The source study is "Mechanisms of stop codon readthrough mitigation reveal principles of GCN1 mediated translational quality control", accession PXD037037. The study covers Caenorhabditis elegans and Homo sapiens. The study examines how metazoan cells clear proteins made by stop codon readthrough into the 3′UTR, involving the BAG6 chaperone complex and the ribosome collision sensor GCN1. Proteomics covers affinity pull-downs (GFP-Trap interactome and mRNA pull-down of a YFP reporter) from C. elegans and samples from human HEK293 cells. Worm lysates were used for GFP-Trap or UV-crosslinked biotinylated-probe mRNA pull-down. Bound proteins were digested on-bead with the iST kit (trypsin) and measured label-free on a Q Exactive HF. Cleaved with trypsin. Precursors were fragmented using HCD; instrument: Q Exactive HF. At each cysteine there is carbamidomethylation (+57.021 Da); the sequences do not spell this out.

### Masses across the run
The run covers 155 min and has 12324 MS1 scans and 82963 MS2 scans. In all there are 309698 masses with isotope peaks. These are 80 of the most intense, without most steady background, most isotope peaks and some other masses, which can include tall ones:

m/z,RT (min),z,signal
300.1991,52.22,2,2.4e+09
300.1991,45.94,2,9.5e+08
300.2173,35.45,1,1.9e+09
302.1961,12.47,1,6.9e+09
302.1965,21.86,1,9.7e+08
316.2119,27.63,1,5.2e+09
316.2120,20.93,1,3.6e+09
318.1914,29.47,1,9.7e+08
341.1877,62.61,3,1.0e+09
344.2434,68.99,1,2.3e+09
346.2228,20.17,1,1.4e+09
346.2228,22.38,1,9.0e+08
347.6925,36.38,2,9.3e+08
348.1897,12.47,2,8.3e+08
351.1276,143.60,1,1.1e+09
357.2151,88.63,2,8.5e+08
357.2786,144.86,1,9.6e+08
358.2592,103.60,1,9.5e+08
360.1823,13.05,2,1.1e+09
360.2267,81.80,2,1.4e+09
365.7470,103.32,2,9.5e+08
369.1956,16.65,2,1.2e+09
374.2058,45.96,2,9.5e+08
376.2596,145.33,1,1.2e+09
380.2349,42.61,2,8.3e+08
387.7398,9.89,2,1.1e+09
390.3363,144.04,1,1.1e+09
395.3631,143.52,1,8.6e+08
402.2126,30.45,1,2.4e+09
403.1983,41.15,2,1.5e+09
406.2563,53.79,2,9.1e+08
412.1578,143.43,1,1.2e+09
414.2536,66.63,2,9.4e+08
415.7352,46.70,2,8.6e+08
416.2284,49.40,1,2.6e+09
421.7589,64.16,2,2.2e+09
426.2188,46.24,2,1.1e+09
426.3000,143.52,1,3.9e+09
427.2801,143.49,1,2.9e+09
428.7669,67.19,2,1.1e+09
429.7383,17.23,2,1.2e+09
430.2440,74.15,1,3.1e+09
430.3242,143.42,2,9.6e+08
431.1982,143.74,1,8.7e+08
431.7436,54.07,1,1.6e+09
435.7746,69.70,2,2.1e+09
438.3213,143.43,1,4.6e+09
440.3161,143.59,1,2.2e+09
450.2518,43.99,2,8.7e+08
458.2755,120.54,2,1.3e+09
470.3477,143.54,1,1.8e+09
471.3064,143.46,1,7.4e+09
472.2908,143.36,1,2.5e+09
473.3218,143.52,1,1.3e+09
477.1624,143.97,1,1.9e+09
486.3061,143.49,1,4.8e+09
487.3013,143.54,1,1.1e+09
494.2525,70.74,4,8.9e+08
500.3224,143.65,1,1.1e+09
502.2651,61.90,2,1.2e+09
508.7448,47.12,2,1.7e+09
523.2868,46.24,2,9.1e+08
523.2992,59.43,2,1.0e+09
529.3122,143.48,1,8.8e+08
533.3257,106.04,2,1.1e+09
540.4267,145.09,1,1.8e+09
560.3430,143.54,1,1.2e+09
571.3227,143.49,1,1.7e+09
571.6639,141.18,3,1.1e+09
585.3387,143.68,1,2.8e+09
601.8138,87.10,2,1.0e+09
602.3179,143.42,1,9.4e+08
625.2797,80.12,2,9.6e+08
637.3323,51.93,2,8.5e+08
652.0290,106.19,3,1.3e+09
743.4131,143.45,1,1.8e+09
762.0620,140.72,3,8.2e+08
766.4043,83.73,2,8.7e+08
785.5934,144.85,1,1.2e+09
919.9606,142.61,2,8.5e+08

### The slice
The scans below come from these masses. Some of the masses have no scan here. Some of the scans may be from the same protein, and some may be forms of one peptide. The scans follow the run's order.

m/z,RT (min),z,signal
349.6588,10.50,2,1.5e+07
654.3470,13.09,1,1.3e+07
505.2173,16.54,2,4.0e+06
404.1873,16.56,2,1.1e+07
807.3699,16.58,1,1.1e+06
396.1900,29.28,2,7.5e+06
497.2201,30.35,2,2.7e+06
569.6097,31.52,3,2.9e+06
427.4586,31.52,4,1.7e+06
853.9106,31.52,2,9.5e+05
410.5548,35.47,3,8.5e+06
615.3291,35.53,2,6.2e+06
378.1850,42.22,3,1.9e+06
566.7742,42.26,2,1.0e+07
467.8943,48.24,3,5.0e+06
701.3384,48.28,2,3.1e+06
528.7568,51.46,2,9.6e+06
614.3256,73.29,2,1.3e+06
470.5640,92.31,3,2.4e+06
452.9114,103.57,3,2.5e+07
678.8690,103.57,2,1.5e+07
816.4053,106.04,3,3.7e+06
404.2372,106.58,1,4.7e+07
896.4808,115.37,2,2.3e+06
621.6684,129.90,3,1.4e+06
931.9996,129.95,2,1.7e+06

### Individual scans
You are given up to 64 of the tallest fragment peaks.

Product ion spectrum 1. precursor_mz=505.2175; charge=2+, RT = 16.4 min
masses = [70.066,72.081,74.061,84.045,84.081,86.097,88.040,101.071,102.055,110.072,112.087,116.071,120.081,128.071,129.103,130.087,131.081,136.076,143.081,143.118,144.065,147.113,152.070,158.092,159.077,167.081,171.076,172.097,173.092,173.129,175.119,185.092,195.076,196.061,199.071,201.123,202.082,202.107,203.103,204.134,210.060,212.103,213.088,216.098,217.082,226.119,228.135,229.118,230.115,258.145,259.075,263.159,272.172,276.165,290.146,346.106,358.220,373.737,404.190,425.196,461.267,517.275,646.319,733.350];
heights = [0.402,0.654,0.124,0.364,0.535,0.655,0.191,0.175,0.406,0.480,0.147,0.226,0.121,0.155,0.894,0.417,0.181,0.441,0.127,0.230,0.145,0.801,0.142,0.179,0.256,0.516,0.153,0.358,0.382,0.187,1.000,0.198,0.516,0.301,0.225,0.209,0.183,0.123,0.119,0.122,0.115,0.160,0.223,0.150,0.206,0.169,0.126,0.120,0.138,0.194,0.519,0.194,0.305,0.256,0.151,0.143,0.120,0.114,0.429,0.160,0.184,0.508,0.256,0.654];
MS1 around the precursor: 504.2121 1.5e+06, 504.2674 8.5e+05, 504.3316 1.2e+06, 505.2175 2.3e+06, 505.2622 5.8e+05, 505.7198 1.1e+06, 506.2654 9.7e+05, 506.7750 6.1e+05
Assignment: EM[+15.9949]SELNDR (99%)
From: Intermediate filament protein ifa-4 (ifa-4, P90900)
Labelled peaks: y1 at 175.12 | y2 at 290.15 | y3 at 404.19 | y4 at 517.28 | y5 at 646.32 | y6 at 733.35 | y1-NH3 at 158.09 | b2-CH4SO at 213.09 | b2-H2O at 259.08 | b3-H2O at 346.11 | a1 at 102.06 | E-H2O immonium at 84.05 | L/I immonium at 86.10 | D immonium at 88.04 | R-NH3 immonium at 112.09

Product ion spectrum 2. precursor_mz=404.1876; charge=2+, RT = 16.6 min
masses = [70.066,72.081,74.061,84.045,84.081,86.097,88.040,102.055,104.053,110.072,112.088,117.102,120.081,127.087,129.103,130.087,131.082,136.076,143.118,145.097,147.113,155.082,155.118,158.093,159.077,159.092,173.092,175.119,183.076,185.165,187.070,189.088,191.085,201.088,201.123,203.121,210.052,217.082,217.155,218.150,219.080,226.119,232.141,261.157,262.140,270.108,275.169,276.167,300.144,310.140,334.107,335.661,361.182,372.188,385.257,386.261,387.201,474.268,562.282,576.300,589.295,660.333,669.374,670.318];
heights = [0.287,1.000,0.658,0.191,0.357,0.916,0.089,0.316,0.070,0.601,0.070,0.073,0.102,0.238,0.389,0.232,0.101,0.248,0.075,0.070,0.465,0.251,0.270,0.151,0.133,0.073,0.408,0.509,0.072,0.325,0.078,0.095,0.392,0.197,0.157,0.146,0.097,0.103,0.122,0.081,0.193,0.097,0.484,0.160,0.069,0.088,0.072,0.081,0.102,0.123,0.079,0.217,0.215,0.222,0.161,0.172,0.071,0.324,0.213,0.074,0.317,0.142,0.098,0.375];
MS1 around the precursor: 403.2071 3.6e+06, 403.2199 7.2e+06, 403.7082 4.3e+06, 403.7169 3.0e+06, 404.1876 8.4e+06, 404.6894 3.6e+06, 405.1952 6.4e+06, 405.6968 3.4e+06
Assignment: M[+15.9949]ADLEGR (99%)
From: Intermediate filament protein ifa-4 (ifa-4, P90900)
Labelled peaks: y1 at 175.12 | y2 at 232.14 | y3 at 361.18 | y4 at 474.27 | y5 at 589.30 | y6 at 660.33 | b2 at 219.08 | b3 at 334.11 | y1-NH3 at 158.09 | b2-CH4SO at 155.08 | b3-CH4SO at 270.11 | a2 at 191.09 | prec-CH4SO++ at 372.19 | E-H2O immonium at 84.05 | L/I immonium at 86.10 | D immonium at 88.04 | E immonium at 102.06 | M immonium at 104.05 | R-NH3 immonium at 112.09

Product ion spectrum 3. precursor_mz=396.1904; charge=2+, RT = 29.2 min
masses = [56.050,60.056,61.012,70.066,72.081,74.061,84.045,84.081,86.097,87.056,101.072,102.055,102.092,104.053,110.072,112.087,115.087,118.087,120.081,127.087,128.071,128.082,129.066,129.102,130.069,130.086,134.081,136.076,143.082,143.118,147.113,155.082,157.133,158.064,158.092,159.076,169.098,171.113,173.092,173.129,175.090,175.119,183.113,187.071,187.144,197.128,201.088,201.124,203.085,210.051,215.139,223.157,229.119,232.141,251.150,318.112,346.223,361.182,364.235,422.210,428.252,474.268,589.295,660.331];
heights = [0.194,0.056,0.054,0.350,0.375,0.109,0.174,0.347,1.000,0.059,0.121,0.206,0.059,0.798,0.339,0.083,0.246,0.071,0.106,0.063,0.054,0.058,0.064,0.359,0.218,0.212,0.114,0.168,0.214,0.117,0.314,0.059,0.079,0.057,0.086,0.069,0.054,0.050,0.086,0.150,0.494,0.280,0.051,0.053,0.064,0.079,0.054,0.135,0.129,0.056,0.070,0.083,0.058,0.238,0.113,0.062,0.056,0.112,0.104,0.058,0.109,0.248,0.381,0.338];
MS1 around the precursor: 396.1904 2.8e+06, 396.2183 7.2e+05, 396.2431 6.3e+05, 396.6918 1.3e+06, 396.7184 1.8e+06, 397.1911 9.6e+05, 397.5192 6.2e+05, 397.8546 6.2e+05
Relative to scan 2, the neutral mass is about 15.99 Da lighter. Shared peaks include that scan's y1, y2, y3, y4, y5 and y6. Shifted by that mass: that scan's b2 to 203.09, b3 to 318.11.
Assignment: MADLEGR (99%)
From: Intermediate filament protein ifa-4 (ifa-4, P90900)
Labelled peaks: y1 at 175.12 | y2 at 232.14 | y3 at 361.18 | y4 at 474.27 | y5 at 589.30 | y6 at 660.33 | b2 at 203.09 | b3 at 318.11 | y1-NH3 at 158.09 | a2 at 175.09 | E-H2O immonium at 84.05 | L/I immonium at 86.10 | E immonium at 102.06 | M immonium at 104.05 | R-NH3 immonium at 112.09

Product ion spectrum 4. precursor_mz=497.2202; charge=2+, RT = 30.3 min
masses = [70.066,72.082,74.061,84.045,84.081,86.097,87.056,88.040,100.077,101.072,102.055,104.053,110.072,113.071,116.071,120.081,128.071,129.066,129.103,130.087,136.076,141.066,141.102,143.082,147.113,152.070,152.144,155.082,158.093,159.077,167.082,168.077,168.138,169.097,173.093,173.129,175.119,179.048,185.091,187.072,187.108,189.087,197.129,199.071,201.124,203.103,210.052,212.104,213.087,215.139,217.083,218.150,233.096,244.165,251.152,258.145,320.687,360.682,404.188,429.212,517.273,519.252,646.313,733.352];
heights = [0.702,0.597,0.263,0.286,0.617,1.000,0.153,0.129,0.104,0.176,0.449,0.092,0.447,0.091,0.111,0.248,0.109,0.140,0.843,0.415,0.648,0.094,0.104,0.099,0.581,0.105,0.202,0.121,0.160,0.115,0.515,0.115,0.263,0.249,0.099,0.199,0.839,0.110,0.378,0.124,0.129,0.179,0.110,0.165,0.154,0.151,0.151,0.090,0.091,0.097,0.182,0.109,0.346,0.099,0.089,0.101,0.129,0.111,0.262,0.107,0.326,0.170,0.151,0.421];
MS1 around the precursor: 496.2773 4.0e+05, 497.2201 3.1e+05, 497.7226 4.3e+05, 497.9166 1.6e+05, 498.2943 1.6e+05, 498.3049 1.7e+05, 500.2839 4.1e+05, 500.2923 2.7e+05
Against scan 1, the neutral mass is about 15.99 Da lighter. Shared peaks include scan 1's y1, y3, y4, y5 and y6.
Assignment: EMSELNDR (98%)
From: Intermediate filament protein ifa-4 (ifa-4, P90900)
Labelled peaks: y1 at 175.12 | y3 at 404.19 | y4 at 517.27 | y5 at 646.31 | y6 at 733.35 | y1-NH3 at 158.09 | a1 at 102.06 | a2 at 233.10 | E-H2O immonium at 84.05 | L/I immonium at 86.10 | N immonium at 87.06 | D immonium at 88.04 | M immonium at 104.05

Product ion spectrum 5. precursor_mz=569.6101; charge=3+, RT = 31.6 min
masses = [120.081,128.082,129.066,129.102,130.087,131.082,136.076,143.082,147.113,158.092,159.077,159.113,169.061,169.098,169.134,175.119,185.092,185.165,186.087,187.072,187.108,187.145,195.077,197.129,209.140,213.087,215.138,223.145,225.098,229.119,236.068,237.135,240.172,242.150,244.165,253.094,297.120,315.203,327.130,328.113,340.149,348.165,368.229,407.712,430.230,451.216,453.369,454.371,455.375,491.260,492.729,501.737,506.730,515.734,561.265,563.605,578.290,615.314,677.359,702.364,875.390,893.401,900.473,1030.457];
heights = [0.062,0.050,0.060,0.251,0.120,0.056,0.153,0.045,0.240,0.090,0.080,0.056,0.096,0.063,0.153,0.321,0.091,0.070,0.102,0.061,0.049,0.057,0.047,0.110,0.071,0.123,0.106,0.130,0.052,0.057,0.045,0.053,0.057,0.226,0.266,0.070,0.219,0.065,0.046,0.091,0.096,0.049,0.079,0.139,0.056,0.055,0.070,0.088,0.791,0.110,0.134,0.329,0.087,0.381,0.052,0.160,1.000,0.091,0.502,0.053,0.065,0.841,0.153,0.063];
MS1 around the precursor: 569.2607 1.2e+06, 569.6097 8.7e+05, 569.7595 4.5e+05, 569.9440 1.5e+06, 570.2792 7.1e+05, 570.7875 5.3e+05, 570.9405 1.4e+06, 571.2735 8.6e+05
Assignment: EIRSEYDHVSNTTR (90%)
From: Intermediate filament protein ifa-4 (ifa-4, P90900)
Labelled peaks: y1 at 175.12 | y4 at 491.26 | y5 at 578.29 | y6 at 677.36 | y7++ at 407.71 | b5 at 615.31 | b7 at 893.40 | b8 at 1030.46 | b8++ at 515.73 | y1-NH3 at 158.09 | y5-NH3 at 561.27 | b7-H2O at 875.39 | b8-H2O++ at 506.73 | a2 at 215.14 | prec-H2O+++ at 563.61 | internal VS-CO at 159.11 | internal VS-H2O at 169.10 | internal VS at 187.11 | internal HV-CO at 209.14 | internal DH-CO at 225.10 | internal HV at 237.14 | internal DH at 253.09 | Y immonium at 136.08

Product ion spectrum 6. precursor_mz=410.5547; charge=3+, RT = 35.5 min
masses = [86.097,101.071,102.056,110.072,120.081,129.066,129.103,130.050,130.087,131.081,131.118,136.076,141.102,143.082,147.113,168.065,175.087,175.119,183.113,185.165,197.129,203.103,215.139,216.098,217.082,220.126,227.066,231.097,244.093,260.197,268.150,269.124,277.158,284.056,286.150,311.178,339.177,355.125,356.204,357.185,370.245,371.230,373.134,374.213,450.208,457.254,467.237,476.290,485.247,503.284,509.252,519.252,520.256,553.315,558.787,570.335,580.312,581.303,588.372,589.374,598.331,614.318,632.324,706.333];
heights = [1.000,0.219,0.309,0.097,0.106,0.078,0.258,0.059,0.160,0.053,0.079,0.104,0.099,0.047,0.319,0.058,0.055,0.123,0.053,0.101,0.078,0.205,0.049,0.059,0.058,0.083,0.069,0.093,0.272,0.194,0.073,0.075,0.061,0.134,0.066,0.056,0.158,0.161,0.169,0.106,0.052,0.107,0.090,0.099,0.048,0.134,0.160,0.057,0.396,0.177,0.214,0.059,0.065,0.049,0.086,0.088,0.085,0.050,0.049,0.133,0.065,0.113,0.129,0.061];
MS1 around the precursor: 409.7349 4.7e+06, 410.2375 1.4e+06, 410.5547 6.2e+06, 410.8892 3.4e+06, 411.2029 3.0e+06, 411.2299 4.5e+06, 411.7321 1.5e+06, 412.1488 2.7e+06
Assignment: ERAQLEDQIK (99%)
From: Intermediate filament protein ifa-4 (ifa-4, P90900)
Labelled peaks: y1 at 147.11 | y2 at 260.20 | y4 at 503.28 | y5 at 632.32 | b2 at 286.15 | b3 at 357.19 | b4 at 485.25 | b5 at 598.33 | y1-H2O at 129.10 | y1-NH3 at 130.09 | y3-H2O at 370.25 | y3-NH3 at 371.23 | y5-H2O at 614.32 | b2-NH3 at 269.12 | b3-H2O at 339.18 | b4-H2O at 467.24 | b5-NH3 at 581.30 | a1 at 102.06 | a4 at 457.25 | a5 at 570.34 | internal DQ-CO at 216.10 | internal DQ at 244.09 | internal EDQ-H2O at 355.13 | internal RAQ at 356.20 | internal EDQ at 373.13 | L/I immonium at 86.10 | Q immonium at 101.07

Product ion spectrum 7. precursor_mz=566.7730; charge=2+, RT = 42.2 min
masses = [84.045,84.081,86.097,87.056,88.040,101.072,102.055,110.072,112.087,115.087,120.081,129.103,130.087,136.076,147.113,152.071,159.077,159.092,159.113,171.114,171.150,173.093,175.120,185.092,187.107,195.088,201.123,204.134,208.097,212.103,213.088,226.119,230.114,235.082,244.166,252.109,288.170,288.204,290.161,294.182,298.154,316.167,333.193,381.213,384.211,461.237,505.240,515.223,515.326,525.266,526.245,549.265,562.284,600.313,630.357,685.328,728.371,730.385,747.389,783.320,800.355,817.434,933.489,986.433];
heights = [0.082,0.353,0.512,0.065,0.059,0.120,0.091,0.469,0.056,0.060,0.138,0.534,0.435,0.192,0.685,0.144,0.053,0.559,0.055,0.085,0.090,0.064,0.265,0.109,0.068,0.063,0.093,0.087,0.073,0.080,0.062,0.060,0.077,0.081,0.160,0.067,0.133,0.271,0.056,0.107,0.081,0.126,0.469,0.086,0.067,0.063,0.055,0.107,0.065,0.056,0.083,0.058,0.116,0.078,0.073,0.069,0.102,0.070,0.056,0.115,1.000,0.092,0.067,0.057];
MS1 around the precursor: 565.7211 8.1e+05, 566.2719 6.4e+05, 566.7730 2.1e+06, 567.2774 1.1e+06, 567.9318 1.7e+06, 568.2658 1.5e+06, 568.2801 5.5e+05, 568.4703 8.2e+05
Assignment: RDENIGDWK (99%)
From: Intermediate filament protein ifa-4 (ifa-4, P90900)
Labelled peaks: y1 at 147.11 | y2 at 333.19 | y4 at 505.24 | b4 at 515.22 | b6 at 685.33 | b7 at 800.36 | b8 at 986.43 | y1-H2O at 129.10 | y1-NH3 at 130.09 | y2-NH3 at 316.17 | y5-H2O at 600.31 | b7-NH3 at 783.32 | internal IG at 171.11 | E-H2O immonium at 84.05 | K-NH3 immonium at 84.08 | L/I immonium at 86.10 | N immonium at 87.06 | D immonium at 88.04 | E immonium at 102.06 | R-NH3 immonium at 112.09 | W immonium at 159.09

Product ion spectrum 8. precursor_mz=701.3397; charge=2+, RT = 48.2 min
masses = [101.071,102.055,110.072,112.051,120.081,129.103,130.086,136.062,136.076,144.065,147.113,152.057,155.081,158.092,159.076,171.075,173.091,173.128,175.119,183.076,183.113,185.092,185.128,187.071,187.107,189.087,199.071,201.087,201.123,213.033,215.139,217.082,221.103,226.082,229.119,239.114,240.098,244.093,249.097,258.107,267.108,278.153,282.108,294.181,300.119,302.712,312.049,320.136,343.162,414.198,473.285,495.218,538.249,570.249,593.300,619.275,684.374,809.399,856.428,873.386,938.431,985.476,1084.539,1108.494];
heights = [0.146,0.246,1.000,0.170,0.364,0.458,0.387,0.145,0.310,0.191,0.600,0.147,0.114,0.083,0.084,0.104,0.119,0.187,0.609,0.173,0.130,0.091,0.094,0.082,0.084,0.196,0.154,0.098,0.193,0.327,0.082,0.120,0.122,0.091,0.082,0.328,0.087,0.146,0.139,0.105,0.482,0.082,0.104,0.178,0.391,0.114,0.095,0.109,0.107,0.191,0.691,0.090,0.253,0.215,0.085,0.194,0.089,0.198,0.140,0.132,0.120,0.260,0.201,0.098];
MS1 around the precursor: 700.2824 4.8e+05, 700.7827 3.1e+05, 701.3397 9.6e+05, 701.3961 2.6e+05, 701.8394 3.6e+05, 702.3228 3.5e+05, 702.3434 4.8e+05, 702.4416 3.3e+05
Assignment: DTTVENREYFK (99%)
From: Intermediate filament protein ifa-4 (ifa-4, P90900)
Labelled peaks: y1 at 147.11 | y2 at 294.18 | y6 at 856.43 | y7 at 985.48 | y8 at 1084.54 | y9++ at 593.30 | b2 at 217.08 | b9 at 1108.49 | y1-H2O at 129.10 | y1-NH3 at 130.09 | b2-H2O at 199.07 | b3-H2O at 300.12 | b10-H2O++ at 619.28 | a2 at 189.09 | internal VEN at 343.16 | E immonium at 102.06 | F immonium at 120.08 | Y immonium at 136.08

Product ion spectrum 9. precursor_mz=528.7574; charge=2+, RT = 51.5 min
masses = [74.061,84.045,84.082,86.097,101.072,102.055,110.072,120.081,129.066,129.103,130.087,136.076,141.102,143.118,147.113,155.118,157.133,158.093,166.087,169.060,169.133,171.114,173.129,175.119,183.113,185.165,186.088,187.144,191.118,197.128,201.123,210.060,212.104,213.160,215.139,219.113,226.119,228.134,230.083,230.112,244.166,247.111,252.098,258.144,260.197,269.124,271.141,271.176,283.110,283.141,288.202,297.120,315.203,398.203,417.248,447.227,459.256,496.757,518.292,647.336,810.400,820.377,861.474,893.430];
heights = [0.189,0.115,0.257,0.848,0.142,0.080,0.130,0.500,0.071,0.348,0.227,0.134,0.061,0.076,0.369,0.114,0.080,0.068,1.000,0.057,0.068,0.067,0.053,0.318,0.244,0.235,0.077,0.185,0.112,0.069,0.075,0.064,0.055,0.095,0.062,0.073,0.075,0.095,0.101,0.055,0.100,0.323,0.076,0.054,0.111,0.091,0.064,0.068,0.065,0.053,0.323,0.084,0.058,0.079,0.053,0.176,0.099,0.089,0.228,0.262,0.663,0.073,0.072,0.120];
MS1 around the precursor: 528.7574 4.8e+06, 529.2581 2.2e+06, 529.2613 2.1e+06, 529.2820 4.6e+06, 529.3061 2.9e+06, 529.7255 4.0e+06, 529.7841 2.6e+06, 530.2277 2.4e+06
Assignment: VM[+15.9949]YETELR (99%)
From: Intermediate filament protein ifa-4 (ifa-4, P90900)
Labelled peaks: y1 at 175.12 | y2 at 288.20 | y3 at 417.25 | y4 at 518.29 | y5 at 647.34 | y6 at 810.40 | b2 at 247.11 | y1-NH3 at 158.09 | y2-NH3 at 271.18 | b2-CH4SO at 183.11 | a2 at 219.11 | prec-CH4SO++ at 496.76 | T immonium at 74.06 | E-H2O immonium at 84.05 | L/I immonium at 86.10 | E immonium at 102.06 | Y immonium at 136.08

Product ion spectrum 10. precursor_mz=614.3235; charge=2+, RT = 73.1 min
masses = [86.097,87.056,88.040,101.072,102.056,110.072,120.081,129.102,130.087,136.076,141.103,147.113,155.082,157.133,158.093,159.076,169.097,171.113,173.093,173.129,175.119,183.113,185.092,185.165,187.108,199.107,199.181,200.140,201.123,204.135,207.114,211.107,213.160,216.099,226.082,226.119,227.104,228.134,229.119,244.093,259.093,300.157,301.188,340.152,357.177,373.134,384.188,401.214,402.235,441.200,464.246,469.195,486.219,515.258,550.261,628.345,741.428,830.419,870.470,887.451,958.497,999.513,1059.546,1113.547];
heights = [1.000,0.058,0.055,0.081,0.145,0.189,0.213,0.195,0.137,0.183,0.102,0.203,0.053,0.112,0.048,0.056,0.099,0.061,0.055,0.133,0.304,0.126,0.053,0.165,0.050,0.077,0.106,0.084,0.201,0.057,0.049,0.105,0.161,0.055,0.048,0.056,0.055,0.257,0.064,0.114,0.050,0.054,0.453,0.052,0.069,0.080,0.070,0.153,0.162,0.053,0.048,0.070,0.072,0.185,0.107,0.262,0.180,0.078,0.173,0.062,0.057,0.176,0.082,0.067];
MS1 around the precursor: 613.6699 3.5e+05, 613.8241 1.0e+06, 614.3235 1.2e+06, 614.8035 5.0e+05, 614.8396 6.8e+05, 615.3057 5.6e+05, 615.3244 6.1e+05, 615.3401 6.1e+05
Assignment: INEEIINPER with an M+1 precursor (90%)
Labelled peaks: y1 at 175.12 | y3 at 401.21 | y4 at 515.26 | y5 at 628.35 | y6 at 741.43 | y7 at 870.47 | y8 at 999.51 | y9 at 1113.55 | b2 at 228.13 | b3 at 357.18 | b4 at 486.22 | y1-NH3 at 158.09 | y3-NH3 at 384.19 | b2-NH3 at 211.11 | b3-NH3 at 340.15 | b4-NH3 at 469.20 | a2 at 200.14 | internal PE-CO at 199.11 | internal NE-CO at 216.10 | internal NE-H2O at 226.08 | internal PE at 227.10 | internal NE at 244.09 | internal EE at 259.09 | internal NEE at 373.13 | L/I immonium at 86.10 | N immonium at 87.06 | E immonium at 102.06

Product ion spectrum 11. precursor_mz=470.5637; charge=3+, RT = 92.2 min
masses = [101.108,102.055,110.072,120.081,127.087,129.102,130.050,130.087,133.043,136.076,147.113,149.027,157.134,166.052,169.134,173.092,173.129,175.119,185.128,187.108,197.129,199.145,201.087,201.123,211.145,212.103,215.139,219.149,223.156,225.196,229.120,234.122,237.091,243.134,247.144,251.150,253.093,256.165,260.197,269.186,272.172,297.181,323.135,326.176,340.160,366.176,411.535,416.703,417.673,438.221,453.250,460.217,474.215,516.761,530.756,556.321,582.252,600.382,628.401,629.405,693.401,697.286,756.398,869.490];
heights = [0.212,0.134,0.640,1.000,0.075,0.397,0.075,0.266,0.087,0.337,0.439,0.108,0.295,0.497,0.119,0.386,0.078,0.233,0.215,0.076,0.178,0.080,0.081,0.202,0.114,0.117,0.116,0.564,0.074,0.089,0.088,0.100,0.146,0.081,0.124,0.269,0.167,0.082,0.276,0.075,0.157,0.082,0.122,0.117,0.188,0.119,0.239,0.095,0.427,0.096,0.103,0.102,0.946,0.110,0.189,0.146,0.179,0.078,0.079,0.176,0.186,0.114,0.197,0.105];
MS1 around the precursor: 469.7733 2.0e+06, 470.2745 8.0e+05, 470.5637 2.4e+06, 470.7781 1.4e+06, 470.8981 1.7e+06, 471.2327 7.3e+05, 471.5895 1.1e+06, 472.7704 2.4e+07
Assignment: IHDSEIHDLLAM[+15.9949] (99%)
From: Intermediate filament protein ifa-4 (ifa-4, P90900)
Labelled peaks: y1 at 166.05 | y2 at 237.09 | b2 at 251.15 | b3 at 366.18 | b5 at 582.25 | b7++ at 416.70 | b8++ at 474.22 | b9++ at 530.76 | y2-CH4SO at 173.09 | a2 at 223.16 | E immonium at 102.06 | H immonium at 110.07

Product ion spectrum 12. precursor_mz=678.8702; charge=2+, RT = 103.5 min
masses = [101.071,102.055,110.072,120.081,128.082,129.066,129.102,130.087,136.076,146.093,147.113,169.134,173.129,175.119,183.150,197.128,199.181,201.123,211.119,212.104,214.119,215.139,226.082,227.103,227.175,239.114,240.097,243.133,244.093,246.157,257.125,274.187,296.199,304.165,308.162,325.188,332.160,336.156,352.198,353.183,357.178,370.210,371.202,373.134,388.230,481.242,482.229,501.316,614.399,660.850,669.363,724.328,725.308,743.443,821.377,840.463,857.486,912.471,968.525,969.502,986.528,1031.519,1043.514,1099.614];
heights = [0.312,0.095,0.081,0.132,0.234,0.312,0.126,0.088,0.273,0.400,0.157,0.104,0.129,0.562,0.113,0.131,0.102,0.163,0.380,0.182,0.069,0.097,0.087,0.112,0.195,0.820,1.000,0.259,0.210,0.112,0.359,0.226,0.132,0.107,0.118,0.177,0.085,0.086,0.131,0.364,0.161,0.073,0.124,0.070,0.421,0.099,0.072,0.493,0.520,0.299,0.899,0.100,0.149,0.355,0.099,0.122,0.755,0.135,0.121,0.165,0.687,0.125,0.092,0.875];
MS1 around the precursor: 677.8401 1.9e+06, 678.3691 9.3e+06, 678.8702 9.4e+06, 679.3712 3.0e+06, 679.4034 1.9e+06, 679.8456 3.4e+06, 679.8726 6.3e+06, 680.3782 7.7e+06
Assignment: QQLENELLNVR with an M+1 precursor (90%)
Labelled peaks: y1 at 175.12 | y2 at 274.19 | y3 at 388.23 | y4 at 501.32 | y5 at 614.40 | y6 at 743.44 | y7 at 857.49 | y8 at 986.53 | y9 at 1099.61 | b2 at 257.13 | b3 at 370.21 | y3-NH3 at 371.20 | y7-NH3 at 840.46 | y8-H2O at 968.53 | y8-NH3 at 969.50 | b2-H2O at 239.11 | b2-NH3 at 240.10 | b3-H2O at 352.20 | b3-NH3 at 353.18 | b4-H2O at 481.24 | b4-NH3 at 482.23 | b6-H2O at 724.33 | b6-NH3 at 725.31 | a1 at 101.07 | prec-H2O++ at 669.36 | internal LL-CO at 199.18 | internal NV at 214.12 | internal LE-CO at 215.14 | internal EN-H2O at 226.08 | internal LL at 227.18 | internal LE at 243.13 | internal EN at 244.09 | internal LEN at 357.18 | internal ENE at 373.13 | E immonium at 102.06

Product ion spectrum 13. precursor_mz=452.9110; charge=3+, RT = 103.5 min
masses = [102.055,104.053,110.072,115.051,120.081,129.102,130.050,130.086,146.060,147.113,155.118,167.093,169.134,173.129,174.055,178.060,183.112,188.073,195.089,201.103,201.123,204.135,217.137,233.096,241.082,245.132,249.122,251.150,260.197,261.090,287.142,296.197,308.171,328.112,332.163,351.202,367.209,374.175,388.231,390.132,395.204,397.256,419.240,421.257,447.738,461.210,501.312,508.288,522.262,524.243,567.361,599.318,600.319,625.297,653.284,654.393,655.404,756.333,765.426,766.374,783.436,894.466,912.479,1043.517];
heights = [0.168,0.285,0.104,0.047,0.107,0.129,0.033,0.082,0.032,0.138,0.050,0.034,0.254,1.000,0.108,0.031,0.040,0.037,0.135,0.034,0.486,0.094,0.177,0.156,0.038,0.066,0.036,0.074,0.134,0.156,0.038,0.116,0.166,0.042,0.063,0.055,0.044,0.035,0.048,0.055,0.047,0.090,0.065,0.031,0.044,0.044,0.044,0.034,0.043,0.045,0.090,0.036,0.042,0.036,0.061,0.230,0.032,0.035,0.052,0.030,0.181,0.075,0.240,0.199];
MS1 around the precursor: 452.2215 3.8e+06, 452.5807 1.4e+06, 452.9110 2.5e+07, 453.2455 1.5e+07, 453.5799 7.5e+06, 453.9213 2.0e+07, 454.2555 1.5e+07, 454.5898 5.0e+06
Assignment: ISLMEESIGHLK (99%)
From: Intermediate filament protein ifa-4 (ifa-4, P90900)
Labelled peaks: y1 at 147.11 | y2 at 260.20 | y3 at 397.26 | y5 at 567.36 | y6 at 654.39 | y7 at 783.44 | y8 at 912.48 | y9 at 1043.52 | y9++ at 522.26 | b2 at 201.12 | y1-H2O at 129.10 | y1-NH3 at 130.09 | y7-H2O at 765.43 | y8-H2O at 894.47 | y8-H2O++ at 447.74 | b2-H2O at 183.11 | b3-H2O at 296.20 | a2 at 173.13 | internal GH-CO at 167.09 | internal GH at 195.09 | internal LM-CO at 217.14 | internal ME-CO at 233.10 | internal LM at 245.13 | internal HL at 251.15 | internal ME at 261.09 | internal IGH at 308.17 | internal SLM at 332.16 | internal LME at 374.18 | internal MEE at 390.13 | internal SIGH at 395.20 | internal IGHL at 421.26 | E immonium at 102.06 | M immonium at 104.05 | H immonium at 110.07

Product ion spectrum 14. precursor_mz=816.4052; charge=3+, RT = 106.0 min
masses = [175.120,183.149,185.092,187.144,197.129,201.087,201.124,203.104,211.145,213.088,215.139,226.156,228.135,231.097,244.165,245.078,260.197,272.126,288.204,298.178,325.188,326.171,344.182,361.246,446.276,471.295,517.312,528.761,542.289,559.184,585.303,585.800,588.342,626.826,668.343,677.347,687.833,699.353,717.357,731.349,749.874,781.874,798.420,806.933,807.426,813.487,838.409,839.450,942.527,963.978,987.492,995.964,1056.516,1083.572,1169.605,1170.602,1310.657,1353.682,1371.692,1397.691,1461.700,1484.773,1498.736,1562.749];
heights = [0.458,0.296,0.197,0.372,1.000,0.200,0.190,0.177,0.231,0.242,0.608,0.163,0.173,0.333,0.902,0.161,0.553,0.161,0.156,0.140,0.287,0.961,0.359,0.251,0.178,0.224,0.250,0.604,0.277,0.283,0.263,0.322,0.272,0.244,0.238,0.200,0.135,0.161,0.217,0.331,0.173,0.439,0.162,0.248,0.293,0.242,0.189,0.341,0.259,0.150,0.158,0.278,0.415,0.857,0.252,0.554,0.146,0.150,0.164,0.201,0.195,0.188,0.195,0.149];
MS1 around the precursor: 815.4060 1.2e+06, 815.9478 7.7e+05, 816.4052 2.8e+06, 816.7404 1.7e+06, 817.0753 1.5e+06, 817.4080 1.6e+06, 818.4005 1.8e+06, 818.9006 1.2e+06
Assignment: ITEIGGSNLTSGM[+15.9949]SPFGGHAASAIR (99%)
From: Intermediate filament protein ifa-4 (ifa-4, P90900)
Labelled peaks: y1 at 175.12 | y2 at 288.20 | y4 at 446.28 | y5 at 517.31 | y6 at 588.34 | y9 at 839.45 | y11 at 1083.57 | y11++ at 542.29 | y12 at 1170.60 | y12++ at 585.80 | y14++ at 687.83 | y15++ at 731.35 | y16 at 1562.75 | y16++ at 781.87 | y17++ at 838.41 | y21++ at 995.96 | b2 at 215.14 | b3 at 344.18 | b15 at 1461.70 | y14-CH4SO at 1310.66 | y15-CH4SO at 1397.69 | y15-CH4SO++ at 699.35 | y16-CH4SO at 1498.74 | y16-CH4SO++ at 749.87 | y21-CH4SO++ at 963.98 | b2-H2O at 197.13 | b3-H2O at 326.17 | b11-NH3 at 1056.52 | a2 at 187.14 | internal SP at 185.09 | internal TE-CO at 203.10 | internal TE-H2O at 213.09 | internal NL at 228.14 | internal TE at 231.10

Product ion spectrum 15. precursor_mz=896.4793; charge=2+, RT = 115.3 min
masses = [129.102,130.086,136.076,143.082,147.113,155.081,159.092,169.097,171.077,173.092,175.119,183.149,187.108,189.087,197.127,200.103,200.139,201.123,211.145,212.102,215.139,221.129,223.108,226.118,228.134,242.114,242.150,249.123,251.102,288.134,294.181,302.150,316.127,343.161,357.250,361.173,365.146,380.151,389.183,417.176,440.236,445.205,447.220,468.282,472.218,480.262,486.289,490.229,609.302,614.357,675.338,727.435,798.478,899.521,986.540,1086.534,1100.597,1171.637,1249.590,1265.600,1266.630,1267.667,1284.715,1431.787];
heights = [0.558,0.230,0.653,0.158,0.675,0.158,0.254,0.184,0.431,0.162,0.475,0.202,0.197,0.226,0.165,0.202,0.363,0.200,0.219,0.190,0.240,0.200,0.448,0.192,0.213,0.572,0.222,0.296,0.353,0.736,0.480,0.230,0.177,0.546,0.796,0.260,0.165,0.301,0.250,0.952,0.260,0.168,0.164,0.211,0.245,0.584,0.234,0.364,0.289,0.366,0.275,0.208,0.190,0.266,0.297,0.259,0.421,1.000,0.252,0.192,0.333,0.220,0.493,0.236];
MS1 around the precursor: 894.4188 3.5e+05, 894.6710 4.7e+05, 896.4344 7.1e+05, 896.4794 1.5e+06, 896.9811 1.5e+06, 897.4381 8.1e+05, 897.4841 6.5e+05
Assignment: TSATFIANSTAIQEPLK (99%)
From: Tubulin beta chain (tbb-6, G5EF01)
Labelled peaks: y1 at 147.11 | y3 at 357.25 | y4 at 486.29 | y5 at 614.36 | y6 at 727.44 | y7 at 798.48 | y8 at 899.52 | y9 at 986.54 | y10 at 1100.60 | y11 at 1171.64 | y12 at 1284.72 | y13 at 1431.79 | b2 at 189.09 | b4 at 361.17 | y1-H2O at 129.10 | y1-NH3 at 130.09 | y4-H2O at 468.28 | b2-H2O at 171.08 | b3-H2O at 242.11 | b4-H2O at 343.16 | b5-H2O at 490.23

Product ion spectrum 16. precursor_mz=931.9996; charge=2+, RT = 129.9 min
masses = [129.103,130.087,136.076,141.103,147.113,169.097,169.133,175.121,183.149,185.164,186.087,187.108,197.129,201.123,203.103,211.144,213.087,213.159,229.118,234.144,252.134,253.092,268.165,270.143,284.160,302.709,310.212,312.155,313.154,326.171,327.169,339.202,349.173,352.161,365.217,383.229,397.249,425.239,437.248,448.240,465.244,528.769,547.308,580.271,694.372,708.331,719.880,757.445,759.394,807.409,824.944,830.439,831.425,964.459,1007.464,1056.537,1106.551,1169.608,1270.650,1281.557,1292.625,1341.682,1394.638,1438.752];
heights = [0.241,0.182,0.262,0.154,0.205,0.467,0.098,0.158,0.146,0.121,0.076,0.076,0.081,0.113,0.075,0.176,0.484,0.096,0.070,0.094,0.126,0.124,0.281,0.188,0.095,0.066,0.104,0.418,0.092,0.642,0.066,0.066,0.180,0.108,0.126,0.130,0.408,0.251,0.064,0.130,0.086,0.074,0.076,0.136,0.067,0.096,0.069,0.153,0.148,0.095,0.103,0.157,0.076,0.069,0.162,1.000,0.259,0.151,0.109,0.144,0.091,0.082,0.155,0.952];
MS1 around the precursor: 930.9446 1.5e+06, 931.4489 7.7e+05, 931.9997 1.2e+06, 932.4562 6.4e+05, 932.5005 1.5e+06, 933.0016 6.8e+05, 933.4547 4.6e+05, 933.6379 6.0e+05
Assignment: LPDVPATLPEAPSGELTR (99%)
From: Charged multivesicular body protein 4b (CELE_R12C12.5, Q21959)
Labelled peaks: y1 at 175.12 | y7 at 759.39 | y8 at 830.44 | y10 at 1056.54 | y10++ at 528.77 | y11 at 1169.61 | y12 at 1270.65 | y13 at 1341.68 | y14 at 1438.75 | y14++ at 719.88 | b2 at 211.14 | b3 at 326.17 | b4 at 425.24 | b7 at 694.37 | a2 at 183.15 | internal PAT-H2O at 252.13 | internal VPA at 268.17 | internal PAT at 270.14 | internal PDV at 312.16 | internal PATL at 383.23

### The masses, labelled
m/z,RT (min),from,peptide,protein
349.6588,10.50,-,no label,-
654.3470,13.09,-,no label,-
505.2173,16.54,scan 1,EM[+15.9949]SELNDR,ifa-4
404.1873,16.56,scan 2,M[+15.9949]ADLEGR,ifa-4
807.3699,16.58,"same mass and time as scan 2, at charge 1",M[+15.9949]ADLEGR,ifa-4
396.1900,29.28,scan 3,MADLEGR,ifa-4
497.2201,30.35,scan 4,EMSELNDR,ifa-4
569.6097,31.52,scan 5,EIRSEYDHVSNTTR,ifa-4
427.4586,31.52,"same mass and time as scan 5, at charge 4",EIRSEYDHVSNTTR,ifa-4
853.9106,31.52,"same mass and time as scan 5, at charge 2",EIRSEYDHVSNTTR,ifa-4
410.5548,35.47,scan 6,ERAQLEDQIK,ifa-4
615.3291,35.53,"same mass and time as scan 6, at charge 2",ERAQLEDQIK,ifa-4
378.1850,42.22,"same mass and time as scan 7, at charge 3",RDENIGDWK,ifa-4
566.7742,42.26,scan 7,RDENIGDWK,ifa-4
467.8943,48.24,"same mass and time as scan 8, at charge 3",DTTVENREYFK,ifa-4
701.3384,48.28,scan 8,DTTVENREYFK,ifa-4
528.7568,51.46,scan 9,VM[+15.9949]YETELR,ifa-4
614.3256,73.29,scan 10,INEEIINPER with an M+1 precursor,-
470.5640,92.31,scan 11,IHDSEIHDLLAM[+15.9949],ifa-4
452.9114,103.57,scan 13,ISLMEESIGHLK,ifa-4
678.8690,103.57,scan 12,QQLENELLNVR with an M+1 precursor,-
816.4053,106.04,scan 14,ITEIGGSNLTSGM[+15.9949]SPFGGHAASAIR,ifa-4
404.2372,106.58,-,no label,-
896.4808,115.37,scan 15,TSATFIANSTAIQEPLK,tbb-6
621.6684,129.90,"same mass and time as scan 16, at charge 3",LPDVPATLPEAPSGELTR,Charged multivesicular body protein 4b (Q21959)
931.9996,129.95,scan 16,LPDVPATLPEAPSGELTR,Charged multivesicular body protein 4b (Q21959)

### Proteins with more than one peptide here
- Scans 1, 2, 3, 4, 5, 6, 7, 8, 9, 11, 13 and 14: 10 peptides of Intermediate filament protein ifa-4 (ifa-4, P90900). These scans cover residues 40-64, 73-80, 118-125, 137-146, 194-205, 249-260, 264-274, 283-296, 342-348 and 488-496 of its 575 residues.